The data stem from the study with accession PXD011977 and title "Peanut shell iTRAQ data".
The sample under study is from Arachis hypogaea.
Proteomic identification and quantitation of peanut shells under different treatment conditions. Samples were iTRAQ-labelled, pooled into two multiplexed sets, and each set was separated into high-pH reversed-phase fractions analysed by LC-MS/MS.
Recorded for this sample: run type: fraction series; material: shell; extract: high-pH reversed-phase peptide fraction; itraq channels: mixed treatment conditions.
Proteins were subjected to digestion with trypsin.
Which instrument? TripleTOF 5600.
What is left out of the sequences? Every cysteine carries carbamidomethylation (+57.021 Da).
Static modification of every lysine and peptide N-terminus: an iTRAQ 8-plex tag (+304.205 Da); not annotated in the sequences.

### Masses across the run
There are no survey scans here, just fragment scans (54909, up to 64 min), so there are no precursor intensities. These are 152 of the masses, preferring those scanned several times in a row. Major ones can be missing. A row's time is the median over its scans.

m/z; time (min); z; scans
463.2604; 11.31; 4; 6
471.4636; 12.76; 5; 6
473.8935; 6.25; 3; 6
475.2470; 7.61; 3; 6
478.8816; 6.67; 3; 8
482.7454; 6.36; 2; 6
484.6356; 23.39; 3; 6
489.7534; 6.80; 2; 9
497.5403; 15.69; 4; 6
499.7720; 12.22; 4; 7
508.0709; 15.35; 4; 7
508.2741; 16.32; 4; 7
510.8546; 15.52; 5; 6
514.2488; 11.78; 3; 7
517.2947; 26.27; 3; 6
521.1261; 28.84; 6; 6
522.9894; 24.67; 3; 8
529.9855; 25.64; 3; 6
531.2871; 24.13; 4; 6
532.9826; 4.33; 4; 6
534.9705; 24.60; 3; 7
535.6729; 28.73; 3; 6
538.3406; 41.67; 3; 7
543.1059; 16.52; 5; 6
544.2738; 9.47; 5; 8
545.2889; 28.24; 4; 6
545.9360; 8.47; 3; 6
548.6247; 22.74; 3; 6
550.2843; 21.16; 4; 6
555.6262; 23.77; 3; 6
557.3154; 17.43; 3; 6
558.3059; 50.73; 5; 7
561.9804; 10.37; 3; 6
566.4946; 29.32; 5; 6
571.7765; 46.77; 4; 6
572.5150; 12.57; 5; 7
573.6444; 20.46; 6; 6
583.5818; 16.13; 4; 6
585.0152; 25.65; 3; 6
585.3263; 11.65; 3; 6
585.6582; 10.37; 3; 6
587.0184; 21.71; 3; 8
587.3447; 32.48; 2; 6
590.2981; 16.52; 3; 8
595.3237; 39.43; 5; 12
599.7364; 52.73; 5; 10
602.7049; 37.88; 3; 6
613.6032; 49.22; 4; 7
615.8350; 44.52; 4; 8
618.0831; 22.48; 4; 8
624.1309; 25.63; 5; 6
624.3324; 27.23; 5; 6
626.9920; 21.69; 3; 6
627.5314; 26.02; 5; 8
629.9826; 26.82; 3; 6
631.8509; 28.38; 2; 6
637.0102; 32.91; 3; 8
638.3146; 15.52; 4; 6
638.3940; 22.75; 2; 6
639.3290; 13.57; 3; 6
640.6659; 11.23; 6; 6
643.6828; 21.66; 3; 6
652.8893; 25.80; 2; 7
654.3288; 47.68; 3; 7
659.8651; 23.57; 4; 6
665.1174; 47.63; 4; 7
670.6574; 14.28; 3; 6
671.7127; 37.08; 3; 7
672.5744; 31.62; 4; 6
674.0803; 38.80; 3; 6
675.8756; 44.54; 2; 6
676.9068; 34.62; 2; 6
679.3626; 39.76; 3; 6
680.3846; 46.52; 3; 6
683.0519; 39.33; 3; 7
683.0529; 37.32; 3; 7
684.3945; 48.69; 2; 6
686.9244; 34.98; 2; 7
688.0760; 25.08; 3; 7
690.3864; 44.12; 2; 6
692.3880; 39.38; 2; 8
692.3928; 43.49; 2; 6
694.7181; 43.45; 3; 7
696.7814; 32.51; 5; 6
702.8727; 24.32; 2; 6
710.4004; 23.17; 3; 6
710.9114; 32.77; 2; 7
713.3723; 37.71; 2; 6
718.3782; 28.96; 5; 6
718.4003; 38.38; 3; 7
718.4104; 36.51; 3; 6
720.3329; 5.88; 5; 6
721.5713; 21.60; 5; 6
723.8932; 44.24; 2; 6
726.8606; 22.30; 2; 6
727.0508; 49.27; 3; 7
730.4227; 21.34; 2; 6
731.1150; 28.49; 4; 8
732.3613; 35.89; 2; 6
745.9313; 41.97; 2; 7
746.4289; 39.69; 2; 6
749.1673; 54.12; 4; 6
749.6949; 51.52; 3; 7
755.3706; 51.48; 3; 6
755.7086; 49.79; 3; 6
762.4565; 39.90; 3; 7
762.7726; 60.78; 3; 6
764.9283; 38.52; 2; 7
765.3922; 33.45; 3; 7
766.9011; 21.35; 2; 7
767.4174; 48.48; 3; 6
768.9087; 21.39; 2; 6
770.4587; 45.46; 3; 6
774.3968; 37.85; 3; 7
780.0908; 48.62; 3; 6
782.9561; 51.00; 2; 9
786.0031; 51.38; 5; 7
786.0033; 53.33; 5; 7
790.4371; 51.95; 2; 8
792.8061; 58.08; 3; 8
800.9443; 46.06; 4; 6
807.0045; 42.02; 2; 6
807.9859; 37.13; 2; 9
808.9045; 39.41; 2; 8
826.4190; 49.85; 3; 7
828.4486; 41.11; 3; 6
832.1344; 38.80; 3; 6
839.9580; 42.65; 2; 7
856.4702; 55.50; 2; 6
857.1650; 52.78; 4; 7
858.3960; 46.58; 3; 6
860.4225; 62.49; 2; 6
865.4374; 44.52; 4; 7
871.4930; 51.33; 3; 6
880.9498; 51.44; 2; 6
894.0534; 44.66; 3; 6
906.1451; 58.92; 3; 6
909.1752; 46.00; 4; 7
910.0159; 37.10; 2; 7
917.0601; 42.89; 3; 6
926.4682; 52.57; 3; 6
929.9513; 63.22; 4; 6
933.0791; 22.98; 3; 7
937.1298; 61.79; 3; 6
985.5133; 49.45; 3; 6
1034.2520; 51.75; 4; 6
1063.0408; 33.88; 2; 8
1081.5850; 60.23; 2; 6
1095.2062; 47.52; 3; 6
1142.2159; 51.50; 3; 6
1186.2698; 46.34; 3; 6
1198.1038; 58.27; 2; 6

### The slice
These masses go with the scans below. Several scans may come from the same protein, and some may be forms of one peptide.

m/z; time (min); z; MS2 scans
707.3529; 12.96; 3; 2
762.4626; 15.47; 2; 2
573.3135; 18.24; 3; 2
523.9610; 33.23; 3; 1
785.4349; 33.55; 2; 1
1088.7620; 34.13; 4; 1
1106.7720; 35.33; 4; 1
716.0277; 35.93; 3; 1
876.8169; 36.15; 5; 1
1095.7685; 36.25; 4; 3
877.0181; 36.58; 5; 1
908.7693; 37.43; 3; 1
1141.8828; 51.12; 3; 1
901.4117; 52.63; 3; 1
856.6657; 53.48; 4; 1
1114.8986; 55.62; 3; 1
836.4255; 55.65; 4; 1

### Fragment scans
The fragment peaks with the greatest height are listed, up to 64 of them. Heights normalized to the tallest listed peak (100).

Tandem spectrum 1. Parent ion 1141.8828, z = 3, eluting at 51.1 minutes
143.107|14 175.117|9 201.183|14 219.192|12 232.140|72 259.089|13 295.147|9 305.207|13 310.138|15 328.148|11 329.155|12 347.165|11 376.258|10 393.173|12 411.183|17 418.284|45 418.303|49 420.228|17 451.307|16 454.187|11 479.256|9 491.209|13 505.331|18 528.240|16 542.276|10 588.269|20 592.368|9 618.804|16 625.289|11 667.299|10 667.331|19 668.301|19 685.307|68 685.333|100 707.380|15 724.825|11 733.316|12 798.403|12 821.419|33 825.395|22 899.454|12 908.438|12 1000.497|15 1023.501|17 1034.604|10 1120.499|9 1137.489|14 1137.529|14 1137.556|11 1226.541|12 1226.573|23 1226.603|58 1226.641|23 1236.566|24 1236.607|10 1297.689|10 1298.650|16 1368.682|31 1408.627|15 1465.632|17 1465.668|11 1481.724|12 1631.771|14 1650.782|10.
Ranked matches:
- ISSN(+0.98)NSNNVGDGLAFFIAAPETTIPPGSN(+0.98)GR (confidence 85%)
- ISSNN(+0.98)SNNVGDGLAFFIAAPETTIPPGSN(+0.98)GR (confidence 10%)
Protein: Legume lectin domain-containing protein (Ahy_A07g036504, A0A445CGB9)
Peak labels, assuming the first: 685.333 is y7 | 232.140 is y2 | 1226.603 is y12 | 418.303 is b1 | 821.419 is b5 | 1368.682 is y14 | 588.269 is y6 | 668.301 is y7-NH3 | 505.331 is b2 | 707.380 is b4 | 1000.497 is y10 | 310.138 is internal PET-H2O | 1631.771 is b14-NH3 | 798.403 is y8 | 899.454 is y9 | 329.155 is y3-H2O | 328.148 is internal PET | 347.165 is y3 | 542.276 is internal PETTI | 175.117 is y1 | 592.368 is b3

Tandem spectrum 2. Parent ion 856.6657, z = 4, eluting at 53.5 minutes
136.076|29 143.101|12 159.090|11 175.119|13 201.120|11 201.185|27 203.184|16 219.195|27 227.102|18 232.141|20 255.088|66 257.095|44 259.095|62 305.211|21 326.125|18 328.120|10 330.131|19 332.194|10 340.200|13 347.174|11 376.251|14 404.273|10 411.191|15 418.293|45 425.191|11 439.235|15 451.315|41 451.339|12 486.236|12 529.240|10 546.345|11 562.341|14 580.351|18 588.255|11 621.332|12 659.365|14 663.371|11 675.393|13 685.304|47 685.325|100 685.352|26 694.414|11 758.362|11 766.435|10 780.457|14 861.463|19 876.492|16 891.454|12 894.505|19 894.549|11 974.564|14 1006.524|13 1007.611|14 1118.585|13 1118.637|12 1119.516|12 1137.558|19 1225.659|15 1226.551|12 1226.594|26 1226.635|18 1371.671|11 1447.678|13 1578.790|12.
Ranked matches:
- ISSNN(+0.98)SNNVGDGLAFFIAAPETTIPPGSN(+0.98)GR (confidence 15%)
- ISSNNSNN(+0.98)VGDGLAFFIAAPETTIPPGSN(+0.98)GR (confidence 15%)
- ISSN(+0.98)NSNNVGDGLAFFIAAPETTIPPGSN(+0.98)GR (confidence 15%)
- ISSNNSN(+0.98)NVGDGLAFFIAAPETTIPPGSN(+0.98)GR (confidence 15%)
- something unlisted (confidence 40%)
Protein: Legume lectin domain-containing protein (Ahy_A07g036504, A0A445CGB9), if the peptide is right
Peak labels, assuming the first: 685.325 is y7 | 418.293 is b1 | 1226.594 is y12 | 305.211 is whole tag | 232.141 is y2 | 175.119 is y1 | 1447.678 is b12-NH3 | 1119.516 is b8-NH3 | 347.174 is y3

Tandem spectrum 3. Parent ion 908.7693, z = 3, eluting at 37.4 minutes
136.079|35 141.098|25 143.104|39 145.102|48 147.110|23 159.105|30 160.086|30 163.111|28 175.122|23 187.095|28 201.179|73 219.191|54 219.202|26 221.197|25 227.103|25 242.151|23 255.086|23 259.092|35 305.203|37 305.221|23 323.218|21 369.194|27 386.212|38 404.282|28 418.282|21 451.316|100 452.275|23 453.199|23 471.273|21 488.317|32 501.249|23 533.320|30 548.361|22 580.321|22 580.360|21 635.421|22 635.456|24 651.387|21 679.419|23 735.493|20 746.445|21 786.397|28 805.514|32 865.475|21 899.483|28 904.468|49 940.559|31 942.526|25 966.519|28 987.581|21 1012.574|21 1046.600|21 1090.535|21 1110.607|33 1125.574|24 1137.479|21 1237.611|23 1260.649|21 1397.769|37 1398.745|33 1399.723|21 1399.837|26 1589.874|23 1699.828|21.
Ranked matches:
- EVVNVDGDAGVEVDAN(+0.98)GVTMSEGR (confidence 25%)
- EVVNVDGDAGVEVDANGVTMSEGR as its M+1 isotope (confidence 10%)
- GDGVKNCDDIDECGEK as its M+1 isotope (confidence 5%)
- something unlisted (confidence 60%)
Protein: TF-B3 domain-containing protein (Ahy_B06g086045, A0A444YWI2), if the peptide is right
Peak labels, assuming the first: 533.320 is b2 | 942.526 is b6-H2O | 175.122 is y1 | 746.445 is b4 | 1137.479 is y11 | 1260.649 is b10

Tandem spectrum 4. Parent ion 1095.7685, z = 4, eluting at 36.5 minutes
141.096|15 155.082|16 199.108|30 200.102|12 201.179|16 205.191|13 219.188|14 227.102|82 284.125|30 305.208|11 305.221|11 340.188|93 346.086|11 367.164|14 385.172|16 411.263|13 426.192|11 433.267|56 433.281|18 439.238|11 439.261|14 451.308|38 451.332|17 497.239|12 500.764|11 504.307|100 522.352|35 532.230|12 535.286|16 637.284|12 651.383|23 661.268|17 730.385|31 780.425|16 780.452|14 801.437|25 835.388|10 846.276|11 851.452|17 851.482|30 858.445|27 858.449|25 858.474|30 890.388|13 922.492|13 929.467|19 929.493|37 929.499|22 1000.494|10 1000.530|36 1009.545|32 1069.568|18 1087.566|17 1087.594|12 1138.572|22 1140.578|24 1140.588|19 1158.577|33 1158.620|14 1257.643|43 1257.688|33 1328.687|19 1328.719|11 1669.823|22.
Ranked matches:
- QAPEAGAASAVAQEENDDDVPELVPGETFESAAEEAK (confidence 90%)
Protein: a variant or close relative of Nascent polypeptide-associated complex subunit beta (Ahy_A03g016874, A0A445E4V3)
Peak labels: 504.307 is b2 | 340.188 is internal PEL | 433.267 is b1 | 1000.530 is b8 | 522.352 is y2 | 1257.688 is b11 | 1009.545 is y7 | 284.125 is internal PGE | 858.474 is b6 | 851.482 is y5 | 801.437 is b5 | 929.499 is b7 | 1669.823 is y13 | 1138.572 is y8 | 1140.588 is b10-H2O | 1069.568 is b9-H2O | 1087.566 is b9 | 385.172 is internal PGET | 1158.620 is b10 | 780.452 is y4 | 200.102 is internal AGA | 497.239 is internal PEAGAA | 1328.719 is b12 | 346.086 is internal DDD

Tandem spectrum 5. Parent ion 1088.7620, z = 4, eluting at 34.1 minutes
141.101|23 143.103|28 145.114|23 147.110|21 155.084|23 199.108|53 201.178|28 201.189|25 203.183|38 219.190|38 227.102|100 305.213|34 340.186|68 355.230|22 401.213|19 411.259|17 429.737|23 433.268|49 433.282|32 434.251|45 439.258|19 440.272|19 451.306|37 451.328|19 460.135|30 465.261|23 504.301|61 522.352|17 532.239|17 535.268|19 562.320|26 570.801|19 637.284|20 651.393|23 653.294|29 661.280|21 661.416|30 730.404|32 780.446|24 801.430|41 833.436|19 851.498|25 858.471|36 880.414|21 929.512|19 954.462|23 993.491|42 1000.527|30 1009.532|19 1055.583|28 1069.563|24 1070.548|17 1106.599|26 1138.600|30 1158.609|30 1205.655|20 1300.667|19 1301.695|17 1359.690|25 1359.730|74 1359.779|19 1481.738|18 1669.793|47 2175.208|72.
Ranked matches:
- QAPEAGAASAAAQEENDDDVPELVPGETFESAAEEAK (confidence 90%)
Protein: Nascent polypeptide-associated complex subunit beta (Ahy_A03g016874, A0A445E4V3)
Peak labels: 340.186 is internal PEL | 504.301 is b2 | 433.268 is b1 | 1669.793 is y13 | 801.430 is b5 | 451.306 is y1 | 858.471 is b6 | 305.213 is whole tag | 730.404 is b4 | 1000.527 is b8 | 1138.600 is y8 | 1158.609 is b10 | 1069.563 is b9-H2O | 780.446 is y4 | 651.393 is y3 | 661.280 is internal PGETFE | 929.512 is b7 | 1300.667 is b12 | 1009.532 is y7 | 532.239 is internal PGETF | 1070.548 is b9-NH3 | 522.352 is y2

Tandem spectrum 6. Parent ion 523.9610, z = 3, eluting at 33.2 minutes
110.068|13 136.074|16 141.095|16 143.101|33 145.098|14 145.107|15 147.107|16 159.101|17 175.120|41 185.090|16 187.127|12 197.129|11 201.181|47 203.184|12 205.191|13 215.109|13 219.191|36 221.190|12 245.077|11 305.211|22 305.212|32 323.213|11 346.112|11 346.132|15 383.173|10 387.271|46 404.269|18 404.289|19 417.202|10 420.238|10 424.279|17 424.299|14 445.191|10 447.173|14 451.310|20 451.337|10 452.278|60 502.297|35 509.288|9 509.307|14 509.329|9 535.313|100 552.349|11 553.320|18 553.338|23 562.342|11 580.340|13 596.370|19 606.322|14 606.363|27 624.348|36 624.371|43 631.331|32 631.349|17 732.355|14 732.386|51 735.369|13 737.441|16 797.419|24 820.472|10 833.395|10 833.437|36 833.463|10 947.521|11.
Ranked matches:
- FTALTTEDVLR (confidence 99%)
Protein: 3'(2'),5'-bisphosphate nucleotidase (Ahy_B03g062042, A0A444ZSZ3)
Peak labels: 535.313 is b2-H2O | 452.278 is b1 | 732.386 is y6 | 387.271 is y3 | 624.371 is b3 | 175.120 is y1 | 833.437 is y7 | 502.297 is y4 | 305.212 is whole tag | 606.363 is b3-H2O | 596.370 is a3 | 553.320 is b2 | 631.349 is y5 | 424.279 is a1 | 737.441 is b4 | 447.173 is internal TTED | 245.077 is internal ED | 820.472 is b5-H2O | 445.191 is internal TEDV | 509.288 is y9++

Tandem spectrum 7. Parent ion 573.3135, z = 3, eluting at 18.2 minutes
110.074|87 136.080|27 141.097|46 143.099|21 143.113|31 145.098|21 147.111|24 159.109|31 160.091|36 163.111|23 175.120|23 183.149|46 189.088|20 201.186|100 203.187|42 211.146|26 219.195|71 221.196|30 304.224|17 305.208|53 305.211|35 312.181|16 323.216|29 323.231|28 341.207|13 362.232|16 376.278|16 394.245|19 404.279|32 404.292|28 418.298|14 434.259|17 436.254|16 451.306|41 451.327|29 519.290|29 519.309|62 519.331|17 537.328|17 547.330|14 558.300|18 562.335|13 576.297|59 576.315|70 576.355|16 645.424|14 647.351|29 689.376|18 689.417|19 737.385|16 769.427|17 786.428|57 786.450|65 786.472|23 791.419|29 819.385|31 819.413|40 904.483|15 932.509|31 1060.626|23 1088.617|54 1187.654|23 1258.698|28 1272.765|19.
Ranked matches:
- VDQN(+0.98)GLPLGTSVGR (confidence 95%)
Protein: Legume lectin domain-containing protein (Ahy_A07g036504, A0A445CGB9)
Peak labels: 576.315 is y6 | 786.450 is y8 | 519.309 is b2 | 819.413 is b5 | 404.279 is b1 | 932.509 is b6 | 791.419 is a5 | 519.290 is y5 | 175.120 is y1 | 558.300 is y6-H2O | 769.427 is y8-NH3

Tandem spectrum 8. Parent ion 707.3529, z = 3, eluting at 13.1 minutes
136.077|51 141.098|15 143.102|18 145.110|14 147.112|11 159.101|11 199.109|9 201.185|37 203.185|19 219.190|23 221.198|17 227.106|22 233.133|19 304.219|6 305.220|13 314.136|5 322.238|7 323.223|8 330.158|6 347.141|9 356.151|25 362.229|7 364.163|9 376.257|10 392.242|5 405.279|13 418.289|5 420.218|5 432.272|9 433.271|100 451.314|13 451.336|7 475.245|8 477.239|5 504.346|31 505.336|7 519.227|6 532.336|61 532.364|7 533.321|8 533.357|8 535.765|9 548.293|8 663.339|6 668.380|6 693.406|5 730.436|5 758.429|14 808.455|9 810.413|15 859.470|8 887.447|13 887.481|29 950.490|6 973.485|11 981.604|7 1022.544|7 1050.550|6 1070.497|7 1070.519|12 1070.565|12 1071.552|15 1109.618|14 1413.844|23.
Ranked matches:
- QVPEEYPYKDDE (confidence 99%)
Protein: Trafficking protein particle complex subunit (Ahy_A03g014999, A0A445DZC1)
Peak labels: 433.271 is b1 | 532.336 is b2 | 136.077 is immonium Y | 504.346 is a2 | 887.481 is b5 | 810.413 is y4 | 758.429 is b4 | 405.279 is a1 | 1070.519 is y6 | 973.485 is y5 | 535.765 is y6++ | 1022.544 is a6 | 1050.550 is b6 | 730.436 is a4

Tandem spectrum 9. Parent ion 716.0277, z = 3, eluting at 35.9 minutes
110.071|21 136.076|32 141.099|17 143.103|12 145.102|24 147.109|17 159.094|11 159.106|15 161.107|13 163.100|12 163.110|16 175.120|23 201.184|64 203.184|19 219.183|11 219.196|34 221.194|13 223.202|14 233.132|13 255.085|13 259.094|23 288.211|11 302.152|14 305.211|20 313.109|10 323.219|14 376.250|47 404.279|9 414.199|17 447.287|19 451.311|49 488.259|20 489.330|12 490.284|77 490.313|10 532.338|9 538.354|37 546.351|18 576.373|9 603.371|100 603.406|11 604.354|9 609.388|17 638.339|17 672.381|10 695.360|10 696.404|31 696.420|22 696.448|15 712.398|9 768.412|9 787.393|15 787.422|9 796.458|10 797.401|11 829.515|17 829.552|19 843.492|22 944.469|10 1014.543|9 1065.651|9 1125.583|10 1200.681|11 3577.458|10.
Ranked matches: not identified

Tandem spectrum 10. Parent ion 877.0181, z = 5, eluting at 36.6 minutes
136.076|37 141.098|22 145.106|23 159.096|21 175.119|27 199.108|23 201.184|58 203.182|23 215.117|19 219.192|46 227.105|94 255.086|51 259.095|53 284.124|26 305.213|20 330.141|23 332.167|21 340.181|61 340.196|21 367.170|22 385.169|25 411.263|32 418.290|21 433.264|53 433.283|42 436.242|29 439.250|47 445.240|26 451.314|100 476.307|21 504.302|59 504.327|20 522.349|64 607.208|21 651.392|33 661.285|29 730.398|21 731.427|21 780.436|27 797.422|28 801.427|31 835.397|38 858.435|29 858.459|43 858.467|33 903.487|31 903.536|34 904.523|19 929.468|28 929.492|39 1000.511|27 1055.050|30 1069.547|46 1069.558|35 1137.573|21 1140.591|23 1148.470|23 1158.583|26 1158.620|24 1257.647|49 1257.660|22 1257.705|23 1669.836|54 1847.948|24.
Ranked matches:
- QAPEAGAASAVAQEENDDDVPELVPGETFESAAEEAK as its M+1 isotope (confidence 75%)
- QAPEAGAASAVAQEEN(+0.98)DDDVPELVPGETFESAAEEAK (confidence 10%)
- something unlisted (confidence 15%)
Protein: a variant or close relative of Nascent polypeptide-associated complex subunit beta (Ahy_A03g016874, A0A445E4V3)
Peak labels, assuming the first: 451.314 is y1 | 522.349 is y2 | 504.302 is b2 | 1669.836 is y13 | 433.264 is b1 | 439.250 is internal VPEL | 858.459 is b6 | 929.492 is b7 | 835.397 is y13++ | 1069.558 is b9-H2O | 651.392 is y3 | 801.427 is b5 | 1000.511 is b8 | 780.436 is y4 | 284.124 is internal PGE | 385.169 is internal PGET | 1158.620 is b10 | 1140.591 is b10-H2O | 1257.660 is b11 | 730.398 is b4 | 476.307 is a2 | 305.213 is whole tag

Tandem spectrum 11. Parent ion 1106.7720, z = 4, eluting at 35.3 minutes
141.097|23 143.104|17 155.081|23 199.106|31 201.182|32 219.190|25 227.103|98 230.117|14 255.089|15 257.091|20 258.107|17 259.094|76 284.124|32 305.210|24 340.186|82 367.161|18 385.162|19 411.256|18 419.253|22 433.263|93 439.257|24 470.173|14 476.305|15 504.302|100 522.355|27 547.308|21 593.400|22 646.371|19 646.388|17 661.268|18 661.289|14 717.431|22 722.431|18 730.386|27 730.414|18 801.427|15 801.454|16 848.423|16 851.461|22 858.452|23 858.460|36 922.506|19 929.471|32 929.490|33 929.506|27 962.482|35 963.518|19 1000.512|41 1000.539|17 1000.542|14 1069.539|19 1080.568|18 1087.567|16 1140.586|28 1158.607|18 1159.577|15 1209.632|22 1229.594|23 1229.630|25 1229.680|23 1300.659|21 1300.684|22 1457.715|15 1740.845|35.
Ranked matches:
- QAPEAGAASAAAQEENDDDVPELVPGETFESAAEEAKA as its M+1 isotope (confidence 80%)
- QAPEAGAASAAAQEEN(+0.98)DDDVPELVPGETFESAAEEAKA (confidence 15%)
Protein: Nascent polypeptide-associated complex subunit beta (Ahy_A03g016874, A0A445E4V3)
Peak labels, assuming the first: 504.302 is b2 | 433.263 is b1 | 340.186 is internal PEL | 858.460 is b6 | 1740.845 is y14 | 284.124 is internal PGE | 1140.586 is b10-H2O | 522.355 is y2 | 929.506 is b7 | 1229.630 is b11 | 305.210 is whole tag | 439.257 is internal VPEL | 593.400 is y3 | 1300.684 is b12 | 851.461 is y5 | 1209.632 is y9 | 922.506 is y6 | 1069.539 is b9-H2O | 1158.607 is b10 | 1080.568 is y8 | 730.414 is b4 | 722.431 is y4 | 258.107 is internal EAG | 1000.539 is b8 | 1087.567 is b9 | 801.454 is b5 | 476.305 is a2 | 1457.715 is y11

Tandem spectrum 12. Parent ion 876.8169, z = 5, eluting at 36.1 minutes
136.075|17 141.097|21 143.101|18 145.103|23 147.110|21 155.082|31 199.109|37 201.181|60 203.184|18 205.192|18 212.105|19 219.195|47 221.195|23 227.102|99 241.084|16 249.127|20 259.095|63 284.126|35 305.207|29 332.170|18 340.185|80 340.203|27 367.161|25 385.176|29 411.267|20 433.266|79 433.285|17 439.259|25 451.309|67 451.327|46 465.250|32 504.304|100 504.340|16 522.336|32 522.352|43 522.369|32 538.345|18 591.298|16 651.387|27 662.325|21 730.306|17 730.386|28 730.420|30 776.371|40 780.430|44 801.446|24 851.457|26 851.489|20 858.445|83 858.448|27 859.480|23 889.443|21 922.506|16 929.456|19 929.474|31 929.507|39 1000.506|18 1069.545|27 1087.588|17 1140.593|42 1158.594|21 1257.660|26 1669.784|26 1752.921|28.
Same neutral mass as scan 4, at another charge and at about the same time. Recurring here: that scan's b2, b5, b7, b9, b10, b11, y2 and y5.
Ranked matches:
- QAPEAGAASAVAQEENDDDVPELVPGETFESAAEEAK (confidence 90%)
Protein: a variant or close relative of Nascent polypeptide-associated complex subunit beta (Ahy_A03g016874, A0A445E4V3)
Peak labels: 504.304 is b2 | 340.185 is internal PEL | 433.266 is b1 | 451.327 is y1 | 780.430 is y4 | 522.352 is y2 | 1140.593 is b10-H2O | 929.507 is b7 | 305.207 is whole tag | 730.386 is b4 | 651.387 is y3 | 1069.545 is b9-H2O | 858.448 is b6 | 1669.784 is y13 | 1257.660 is b11 | 801.446 is b5 | 1158.594 is b10 | 851.489 is y5 | 1087.588 is b9 | 504.340 is y2-H2O | 922.506 is y6

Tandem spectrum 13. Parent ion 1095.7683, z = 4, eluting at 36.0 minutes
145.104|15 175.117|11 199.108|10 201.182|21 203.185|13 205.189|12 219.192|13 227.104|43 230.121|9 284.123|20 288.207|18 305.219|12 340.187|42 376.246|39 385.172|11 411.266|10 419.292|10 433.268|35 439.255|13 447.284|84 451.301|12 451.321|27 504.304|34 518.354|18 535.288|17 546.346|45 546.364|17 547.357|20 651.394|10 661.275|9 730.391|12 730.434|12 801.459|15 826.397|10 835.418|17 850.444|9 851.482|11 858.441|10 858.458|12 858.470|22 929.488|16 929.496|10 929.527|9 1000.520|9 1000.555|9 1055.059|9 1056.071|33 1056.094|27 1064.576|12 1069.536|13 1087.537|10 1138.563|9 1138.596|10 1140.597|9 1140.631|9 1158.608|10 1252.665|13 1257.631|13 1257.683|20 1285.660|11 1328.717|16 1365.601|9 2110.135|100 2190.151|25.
The same precursor as scan 4. The peaks in common include that scan's b6, b7, b8, b10, b11, b12, y5 and y8.
Ranked matches:
- QAPEAGAASAVAQEENDDDVPELVPGETFESAAEEAK (confidence 90%)
Protein: a variant or close relative of Nascent polypeptide-associated complex subunit beta (Ahy_A03g016874, A0A445E4V3)
Peak labels: 340.187 is internal PEL | 433.268 is b1 | 504.304 is b2 | 451.321 is y1 | 2190.151 is y18-NH3 | 284.123 is internal PGE | 1257.683 is b11 | 835.418 is y13++ | 1328.717 is b12 | 439.255 is internal VPEL | 730.391 is b4 | 858.458 is b6 | 1285.660 is y9 | 385.172 is internal PGET | 851.482 is y5 | 1158.608 is b10 | 826.397 is y13-H2O++ | 1138.596 is y8 | 929.496 is b7 | 651.394 is y3 | 1140.597 is b10-H2O | 1000.520 is b8

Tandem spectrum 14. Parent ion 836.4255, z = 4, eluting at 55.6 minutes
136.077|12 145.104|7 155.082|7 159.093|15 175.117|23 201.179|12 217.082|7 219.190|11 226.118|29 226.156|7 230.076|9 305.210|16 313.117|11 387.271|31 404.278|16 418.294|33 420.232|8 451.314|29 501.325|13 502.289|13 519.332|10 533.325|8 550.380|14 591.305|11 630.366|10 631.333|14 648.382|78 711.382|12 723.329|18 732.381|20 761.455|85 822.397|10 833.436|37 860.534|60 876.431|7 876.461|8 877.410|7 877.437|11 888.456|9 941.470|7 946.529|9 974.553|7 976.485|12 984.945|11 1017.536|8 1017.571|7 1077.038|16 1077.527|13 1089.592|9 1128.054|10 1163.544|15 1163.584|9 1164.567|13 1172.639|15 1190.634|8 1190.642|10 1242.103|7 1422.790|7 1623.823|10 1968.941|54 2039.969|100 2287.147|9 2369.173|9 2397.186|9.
Compared with scan 6, the neutral mass is about 1772.81 Da heavier. Shared peaks include scan 6's y1, y3, y4, y6 and y7. Moved by the same mass: scan 6's b3 to 2397.186 (b19 here).
Ranked matches:
- ITELVNDTLASEESDRFTALTTEDVLR (confidence 99%)
Protein: 3'(2'),5'-bisphosphate nucleotidase (Ahy_B03g062042, A0A444ZSZ3)
Peak labels: 2039.969 is y18 | 761.455 is b4 | 648.382 is b3 | 860.534 is b5 | 1968.941 is y17 | 833.436 is y7 | 418.294 is b1 | 387.271 is y3 | 175.117 is y1 | 732.381 is y6 | 305.210 is whole tag | 1077.038 is y19++ | 1172.639 is b8-H2O | 631.333 is y5 | 502.289 is y4 | 501.325 is b2-H2O | 711.382 is y12++ | 976.485 is y17-NH3++ | 519.332 is b2 | 1623.823 is y14 | 630.366 is b3-H2O | 1190.642 is b8 | 230.076 is internal ND | 1089.592 is b7 | 1163.584 is b18++ | 2397.186 is b19 | 946.529 is y8 | 2369.173 is y21 | 1242.103 is y22++ | 217.082 is internal DT | 1017.571 is y9 | 941.470 is y16++

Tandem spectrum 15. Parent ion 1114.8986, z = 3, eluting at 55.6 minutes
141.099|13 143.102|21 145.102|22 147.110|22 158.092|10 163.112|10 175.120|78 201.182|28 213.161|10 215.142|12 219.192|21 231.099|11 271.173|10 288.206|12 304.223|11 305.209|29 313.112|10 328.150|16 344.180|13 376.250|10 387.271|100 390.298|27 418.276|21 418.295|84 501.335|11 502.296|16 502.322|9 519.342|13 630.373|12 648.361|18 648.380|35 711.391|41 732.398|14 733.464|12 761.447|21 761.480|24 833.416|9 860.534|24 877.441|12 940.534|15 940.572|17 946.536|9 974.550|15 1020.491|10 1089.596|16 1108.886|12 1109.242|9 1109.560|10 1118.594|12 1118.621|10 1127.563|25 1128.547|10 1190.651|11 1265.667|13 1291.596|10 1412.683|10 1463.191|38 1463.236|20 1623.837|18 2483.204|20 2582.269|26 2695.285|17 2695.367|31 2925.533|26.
Same neutral mass as scan 14, at another charge and at about the same time. Shared peaks include that scan's b7, b8, y1, y3, y4, y8, y12++ and y14.
Ranked matches:
- ITELVNDTLASEESDRFTALTTEDVLR (confidence 99%)
Protein: 3'(2'),5'-bisphosphate nucleotidase (Ahy_B03g062042, A0A444ZSZ3)
Peak labels: 387.271 is y3 | 418.295 is b1 | 175.120 is y1 | 711.391 is y12++ | 648.380 is b3 | 2695.367 is y24 | 390.298 is a1 | 2582.269 is y23 | 1127.563 is y20++ | 761.480 is b4 | 860.534 is b5 | 1463.236 is y26++ | 2483.204 is y22 | 1623.837 is y14 | 502.296 is y4 | 1089.596 is b7 | 732.398 is y6 | 519.342 is b2 | 344.180 is internal TEL | 1265.667 is y11 | 630.373 is b3-H2O | 288.206 is y2 | 1118.594 is y10 | 231.099 is internal TE | 501.335 is b2-H2O | 1190.651 is b8 | 158.092 is y1-NH3 | 1020.491 is y18++ | 213.161 is internal LV | 271.173 is y2-NH3 | 1412.683 is y25++ | 1109.242 is precursor-NH3+++ | 946.536 is y8

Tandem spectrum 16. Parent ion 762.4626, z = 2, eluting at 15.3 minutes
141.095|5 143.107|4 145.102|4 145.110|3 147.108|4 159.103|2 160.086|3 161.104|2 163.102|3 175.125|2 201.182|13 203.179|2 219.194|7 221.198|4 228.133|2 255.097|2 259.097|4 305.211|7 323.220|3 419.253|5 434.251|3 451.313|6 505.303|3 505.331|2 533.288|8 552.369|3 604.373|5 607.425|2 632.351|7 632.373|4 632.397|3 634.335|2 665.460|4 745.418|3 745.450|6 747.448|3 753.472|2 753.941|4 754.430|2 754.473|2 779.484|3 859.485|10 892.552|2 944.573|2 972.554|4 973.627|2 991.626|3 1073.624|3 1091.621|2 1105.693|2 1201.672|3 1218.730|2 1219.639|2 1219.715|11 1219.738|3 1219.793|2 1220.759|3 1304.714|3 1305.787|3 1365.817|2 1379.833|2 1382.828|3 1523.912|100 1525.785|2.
Ranked matches:
- NNVLNLTK (confidence 99%)
Protein: Legume lectin domain-containing protein (Ahy_A07g036504, A0A445CGB9)
Peak labels: 859.485 is b5 | 533.288 is b2 | 305.211 is whole tag | 745.450 is b4 | 451.313 is y1 | 419.253 is b1 | 604.373 is a3 | 632.373 is b3 | 665.460 is y3 | 552.369 is y2 | 779.484 is y4 | 1073.624 is b7 | 991.626 is y6 | 505.303 is a2 | 973.627 is y6-H2O | 753.472 is precursor-H2O++ | 1105.693 is y7

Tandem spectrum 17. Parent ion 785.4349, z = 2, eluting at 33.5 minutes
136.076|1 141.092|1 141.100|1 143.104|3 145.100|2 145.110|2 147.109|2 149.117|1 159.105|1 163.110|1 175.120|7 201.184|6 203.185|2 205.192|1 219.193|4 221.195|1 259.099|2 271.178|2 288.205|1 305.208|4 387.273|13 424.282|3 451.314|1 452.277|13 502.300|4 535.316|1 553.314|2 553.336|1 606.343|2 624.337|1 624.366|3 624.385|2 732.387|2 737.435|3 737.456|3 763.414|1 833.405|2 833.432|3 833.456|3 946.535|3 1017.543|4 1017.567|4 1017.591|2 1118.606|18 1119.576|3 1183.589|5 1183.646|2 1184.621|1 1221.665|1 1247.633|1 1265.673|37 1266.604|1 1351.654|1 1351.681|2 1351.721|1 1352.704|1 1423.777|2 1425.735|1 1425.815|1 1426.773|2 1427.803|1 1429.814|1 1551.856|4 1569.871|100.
The same neutral mass as scan 6, in a different charge state and at about the same time. Recurring here: that scan's b1, b3, b4, y1, y3, y4, y6 and y7.
Ranked matches:
- FTALTTEDVLR (confidence 99%)
Protein: 3'(2'),5'-bisphosphate nucleotidase (Ahy_B03g062042, A0A444ZSZ3)
Peak labels: 1118.606 is y10 | 387.273 is y3 | 452.277 is b1 | 175.120 is y1 | 502.300 is y4 | 1017.567 is y9 | 946.535 is y8 | 833.432 is y7 | 737.456 is b4 | 424.282 is a1 | 624.366 is b3 | 271.178 is y2-NH3 | 732.387 is y6 | 553.336 is b2 | 535.316 is b2-H2O | 288.205 is y2

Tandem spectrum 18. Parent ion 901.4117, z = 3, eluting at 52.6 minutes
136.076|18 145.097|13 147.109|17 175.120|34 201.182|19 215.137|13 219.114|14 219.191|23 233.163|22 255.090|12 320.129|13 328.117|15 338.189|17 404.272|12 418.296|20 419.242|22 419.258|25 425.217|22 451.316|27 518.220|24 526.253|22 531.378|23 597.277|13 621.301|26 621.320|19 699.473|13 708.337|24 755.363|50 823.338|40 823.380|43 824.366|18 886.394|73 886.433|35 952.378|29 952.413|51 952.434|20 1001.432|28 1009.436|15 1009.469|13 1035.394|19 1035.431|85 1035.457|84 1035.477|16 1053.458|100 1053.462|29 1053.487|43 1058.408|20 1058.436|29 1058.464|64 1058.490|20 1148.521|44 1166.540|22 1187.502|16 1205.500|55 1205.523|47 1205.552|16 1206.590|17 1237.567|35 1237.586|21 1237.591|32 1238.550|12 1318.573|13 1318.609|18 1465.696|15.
Ranked matches:
- NSDSDETIAFLFGDMGTATSYR (confidence 99%)
Protein: Purple acid phosphatase (Ahy_B03g062504, A0A444ZUB4)
Peak labels: 1035.457 is b7-H2O | 886.394 is y8 | 1058.464 is y10 | 952.413 is b6 | 755.363 is y7 | 1205.523 is y11 | 1148.521 is b8-H2O | 823.380 is b5 | 175.120 is y1 | 1053.462 is b7 | 1001.432 is y9 | 419.258 is b1 | 708.337 is b4 | 425.217 is y3 | 1166.540 is b8 | 526.253 is y4 | 1237.586 is b9 | 621.320 is b3 | 136.076 is immonium Y | 1318.609 is y12 | 1187.502 is y11-H2O | 1465.696 is y13 | 219.114 is internal AF | 215.137 is internal TI

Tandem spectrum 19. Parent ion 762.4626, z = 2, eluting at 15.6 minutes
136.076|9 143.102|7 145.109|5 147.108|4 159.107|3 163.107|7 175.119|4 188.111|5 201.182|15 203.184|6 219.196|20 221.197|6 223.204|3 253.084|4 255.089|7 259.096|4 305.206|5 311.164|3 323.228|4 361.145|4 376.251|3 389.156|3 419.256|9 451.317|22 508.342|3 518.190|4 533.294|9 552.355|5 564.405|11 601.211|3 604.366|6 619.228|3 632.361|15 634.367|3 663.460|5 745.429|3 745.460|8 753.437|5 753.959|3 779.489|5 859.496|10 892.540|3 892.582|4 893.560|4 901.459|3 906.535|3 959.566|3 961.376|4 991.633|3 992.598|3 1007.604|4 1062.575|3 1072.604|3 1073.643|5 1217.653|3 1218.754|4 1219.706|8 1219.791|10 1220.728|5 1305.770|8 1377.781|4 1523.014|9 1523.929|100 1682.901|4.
Same precursor as scan 16 and at about the same time. Shared peaks include scan 16's b3, b4, b5, b7, y1, y2, y4 and y6.
Ranked matches:
- NNVLNLTK (confidence 99%)
Protein: Legume lectin domain-containing protein (Ahy_A07g036504, A0A445CGB9)
Peak labels: 1523.929 is precursor | 451.317 is y1 | 632.361 is b3 | 859.496 is b5 | 533.294 is b2 | 419.256 is b1 | 745.460 is b4 | 604.366 is a3 | 552.355 is y2 | 779.489 is y4 | 1073.643 is b7 | 892.582 is y5 | 753.959 is precursor-NH3++ | 991.633 is y6

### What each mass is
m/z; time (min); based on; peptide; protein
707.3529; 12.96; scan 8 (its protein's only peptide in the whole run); QVPEEYPYKDDE; Trafficking protein particle complex subunit (A0A445DZC1) (rests on one peptide)
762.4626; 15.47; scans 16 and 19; NNVLNLTK; Legume lectin domain-containing protein (A0A445CGB9)
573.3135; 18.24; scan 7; VDQN(+0.98)GLPLGTSVGR; Legume lectin domain-containing protein (A0A445CGB9)
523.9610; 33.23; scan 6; FTALTTEDVLR; 3'(2'),5'-bisphosphate nucleotidase (A0A444ZSZ3)
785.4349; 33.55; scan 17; FTALTTEDVLR; 3'(2'),5'-bisphosphate nucleotidase (A0A444ZSZ3)
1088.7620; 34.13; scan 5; QAPEAGAASAAAQEENDDDVPELVPGETFESAAEEAK; Nascent polypeptide-associated complex subunit beta (A0A445E4V3)
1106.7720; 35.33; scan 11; QAPEAGAASAAAQEENDDDVPELVPGETFESAAEEAKA as its M+1 isotope (uncertain); Nascent polypeptide-associated complex subunit beta (A0A445E4V3)
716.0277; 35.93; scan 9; not assigned; -
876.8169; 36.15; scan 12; QAPEAGAASAVAQEENDDDVPELVPGETFESAAEEAK; a variant or close relative of Nascent polypeptide-associated complex subunit beta (A0A445E4V3)
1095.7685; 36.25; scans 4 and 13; QAPEAGAASAVAQEENDDDVPELVPGETFESAAEEAK; a variant or close relative of Nascent polypeptide-associated complex subunit beta (A0A445E4V3)
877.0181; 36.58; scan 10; QAPEAGAASAVAQEENDDDVPELVPGETFESAAEEAK as its M+1 isotope (uncertain); a variant or close relative of Nascent polypeptide-associated complex subunit beta (A0A445E4V3)
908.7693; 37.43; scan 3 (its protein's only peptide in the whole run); EVVNVDGDAGVEVDAN(+0.98)GVTMSEGR (only a guess); TF-B3 domain-containing protein (A0A444YWI2), if the peptide is right (rests on one peptide)
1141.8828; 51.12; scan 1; ISSN(+0.98)NSNNVGDGLAFFIAAPETTIPPGSN(+0.98)GR (site uncertain); Legume lectin domain-containing protein (A0A445CGB9)
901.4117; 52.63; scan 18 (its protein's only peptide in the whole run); NSDSDETIAFLFGDMGTATSYR; Purple acid phosphatase (A0A444ZUB4) (rests on one peptide)
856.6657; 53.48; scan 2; ISSNN(+0.98)SNNVGDGLAFFIAAPETTIPPGSN(+0.98)GR (only a guess); Legume lectin domain-containing protein (A0A445CGB9), if the peptide is right
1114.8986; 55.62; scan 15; ITELVNDTLASEESDRFTALTTEDVLR; 3'(2'),5'-bisphosphate nucleotidase (A0A444ZSZ3)
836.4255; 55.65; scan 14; ITELVNDTLASEESDRFTALTTEDVLR; 3'(2'),5'-bisphosphate nucleotidase (A0A444ZSZ3)

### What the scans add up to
- Scans 1, 7, 16 and 19: 3 peptides of Legume lectin domain-containing protein (Ahy_A07g036504, A0A445CGB9). These scans cover residues 30-51 and 78-108 of its 239 residues. Scan 2 may belong here too.
- Scans 4, 5, 10, 11, 12 and 13: 3 peptides of Nascent polypeptide-associated complex subunit beta (Ahy_A03g016874, A0A445E4V3) or of its close relatives.
- Scans 6, 14, 15 and 17: 2 peptides of 3'(2'),5'-bisphosphate nucleotidase (Ahy_B03g062042, A0A444ZSZ3). These scans cover residues 158-184 of its 434 residues.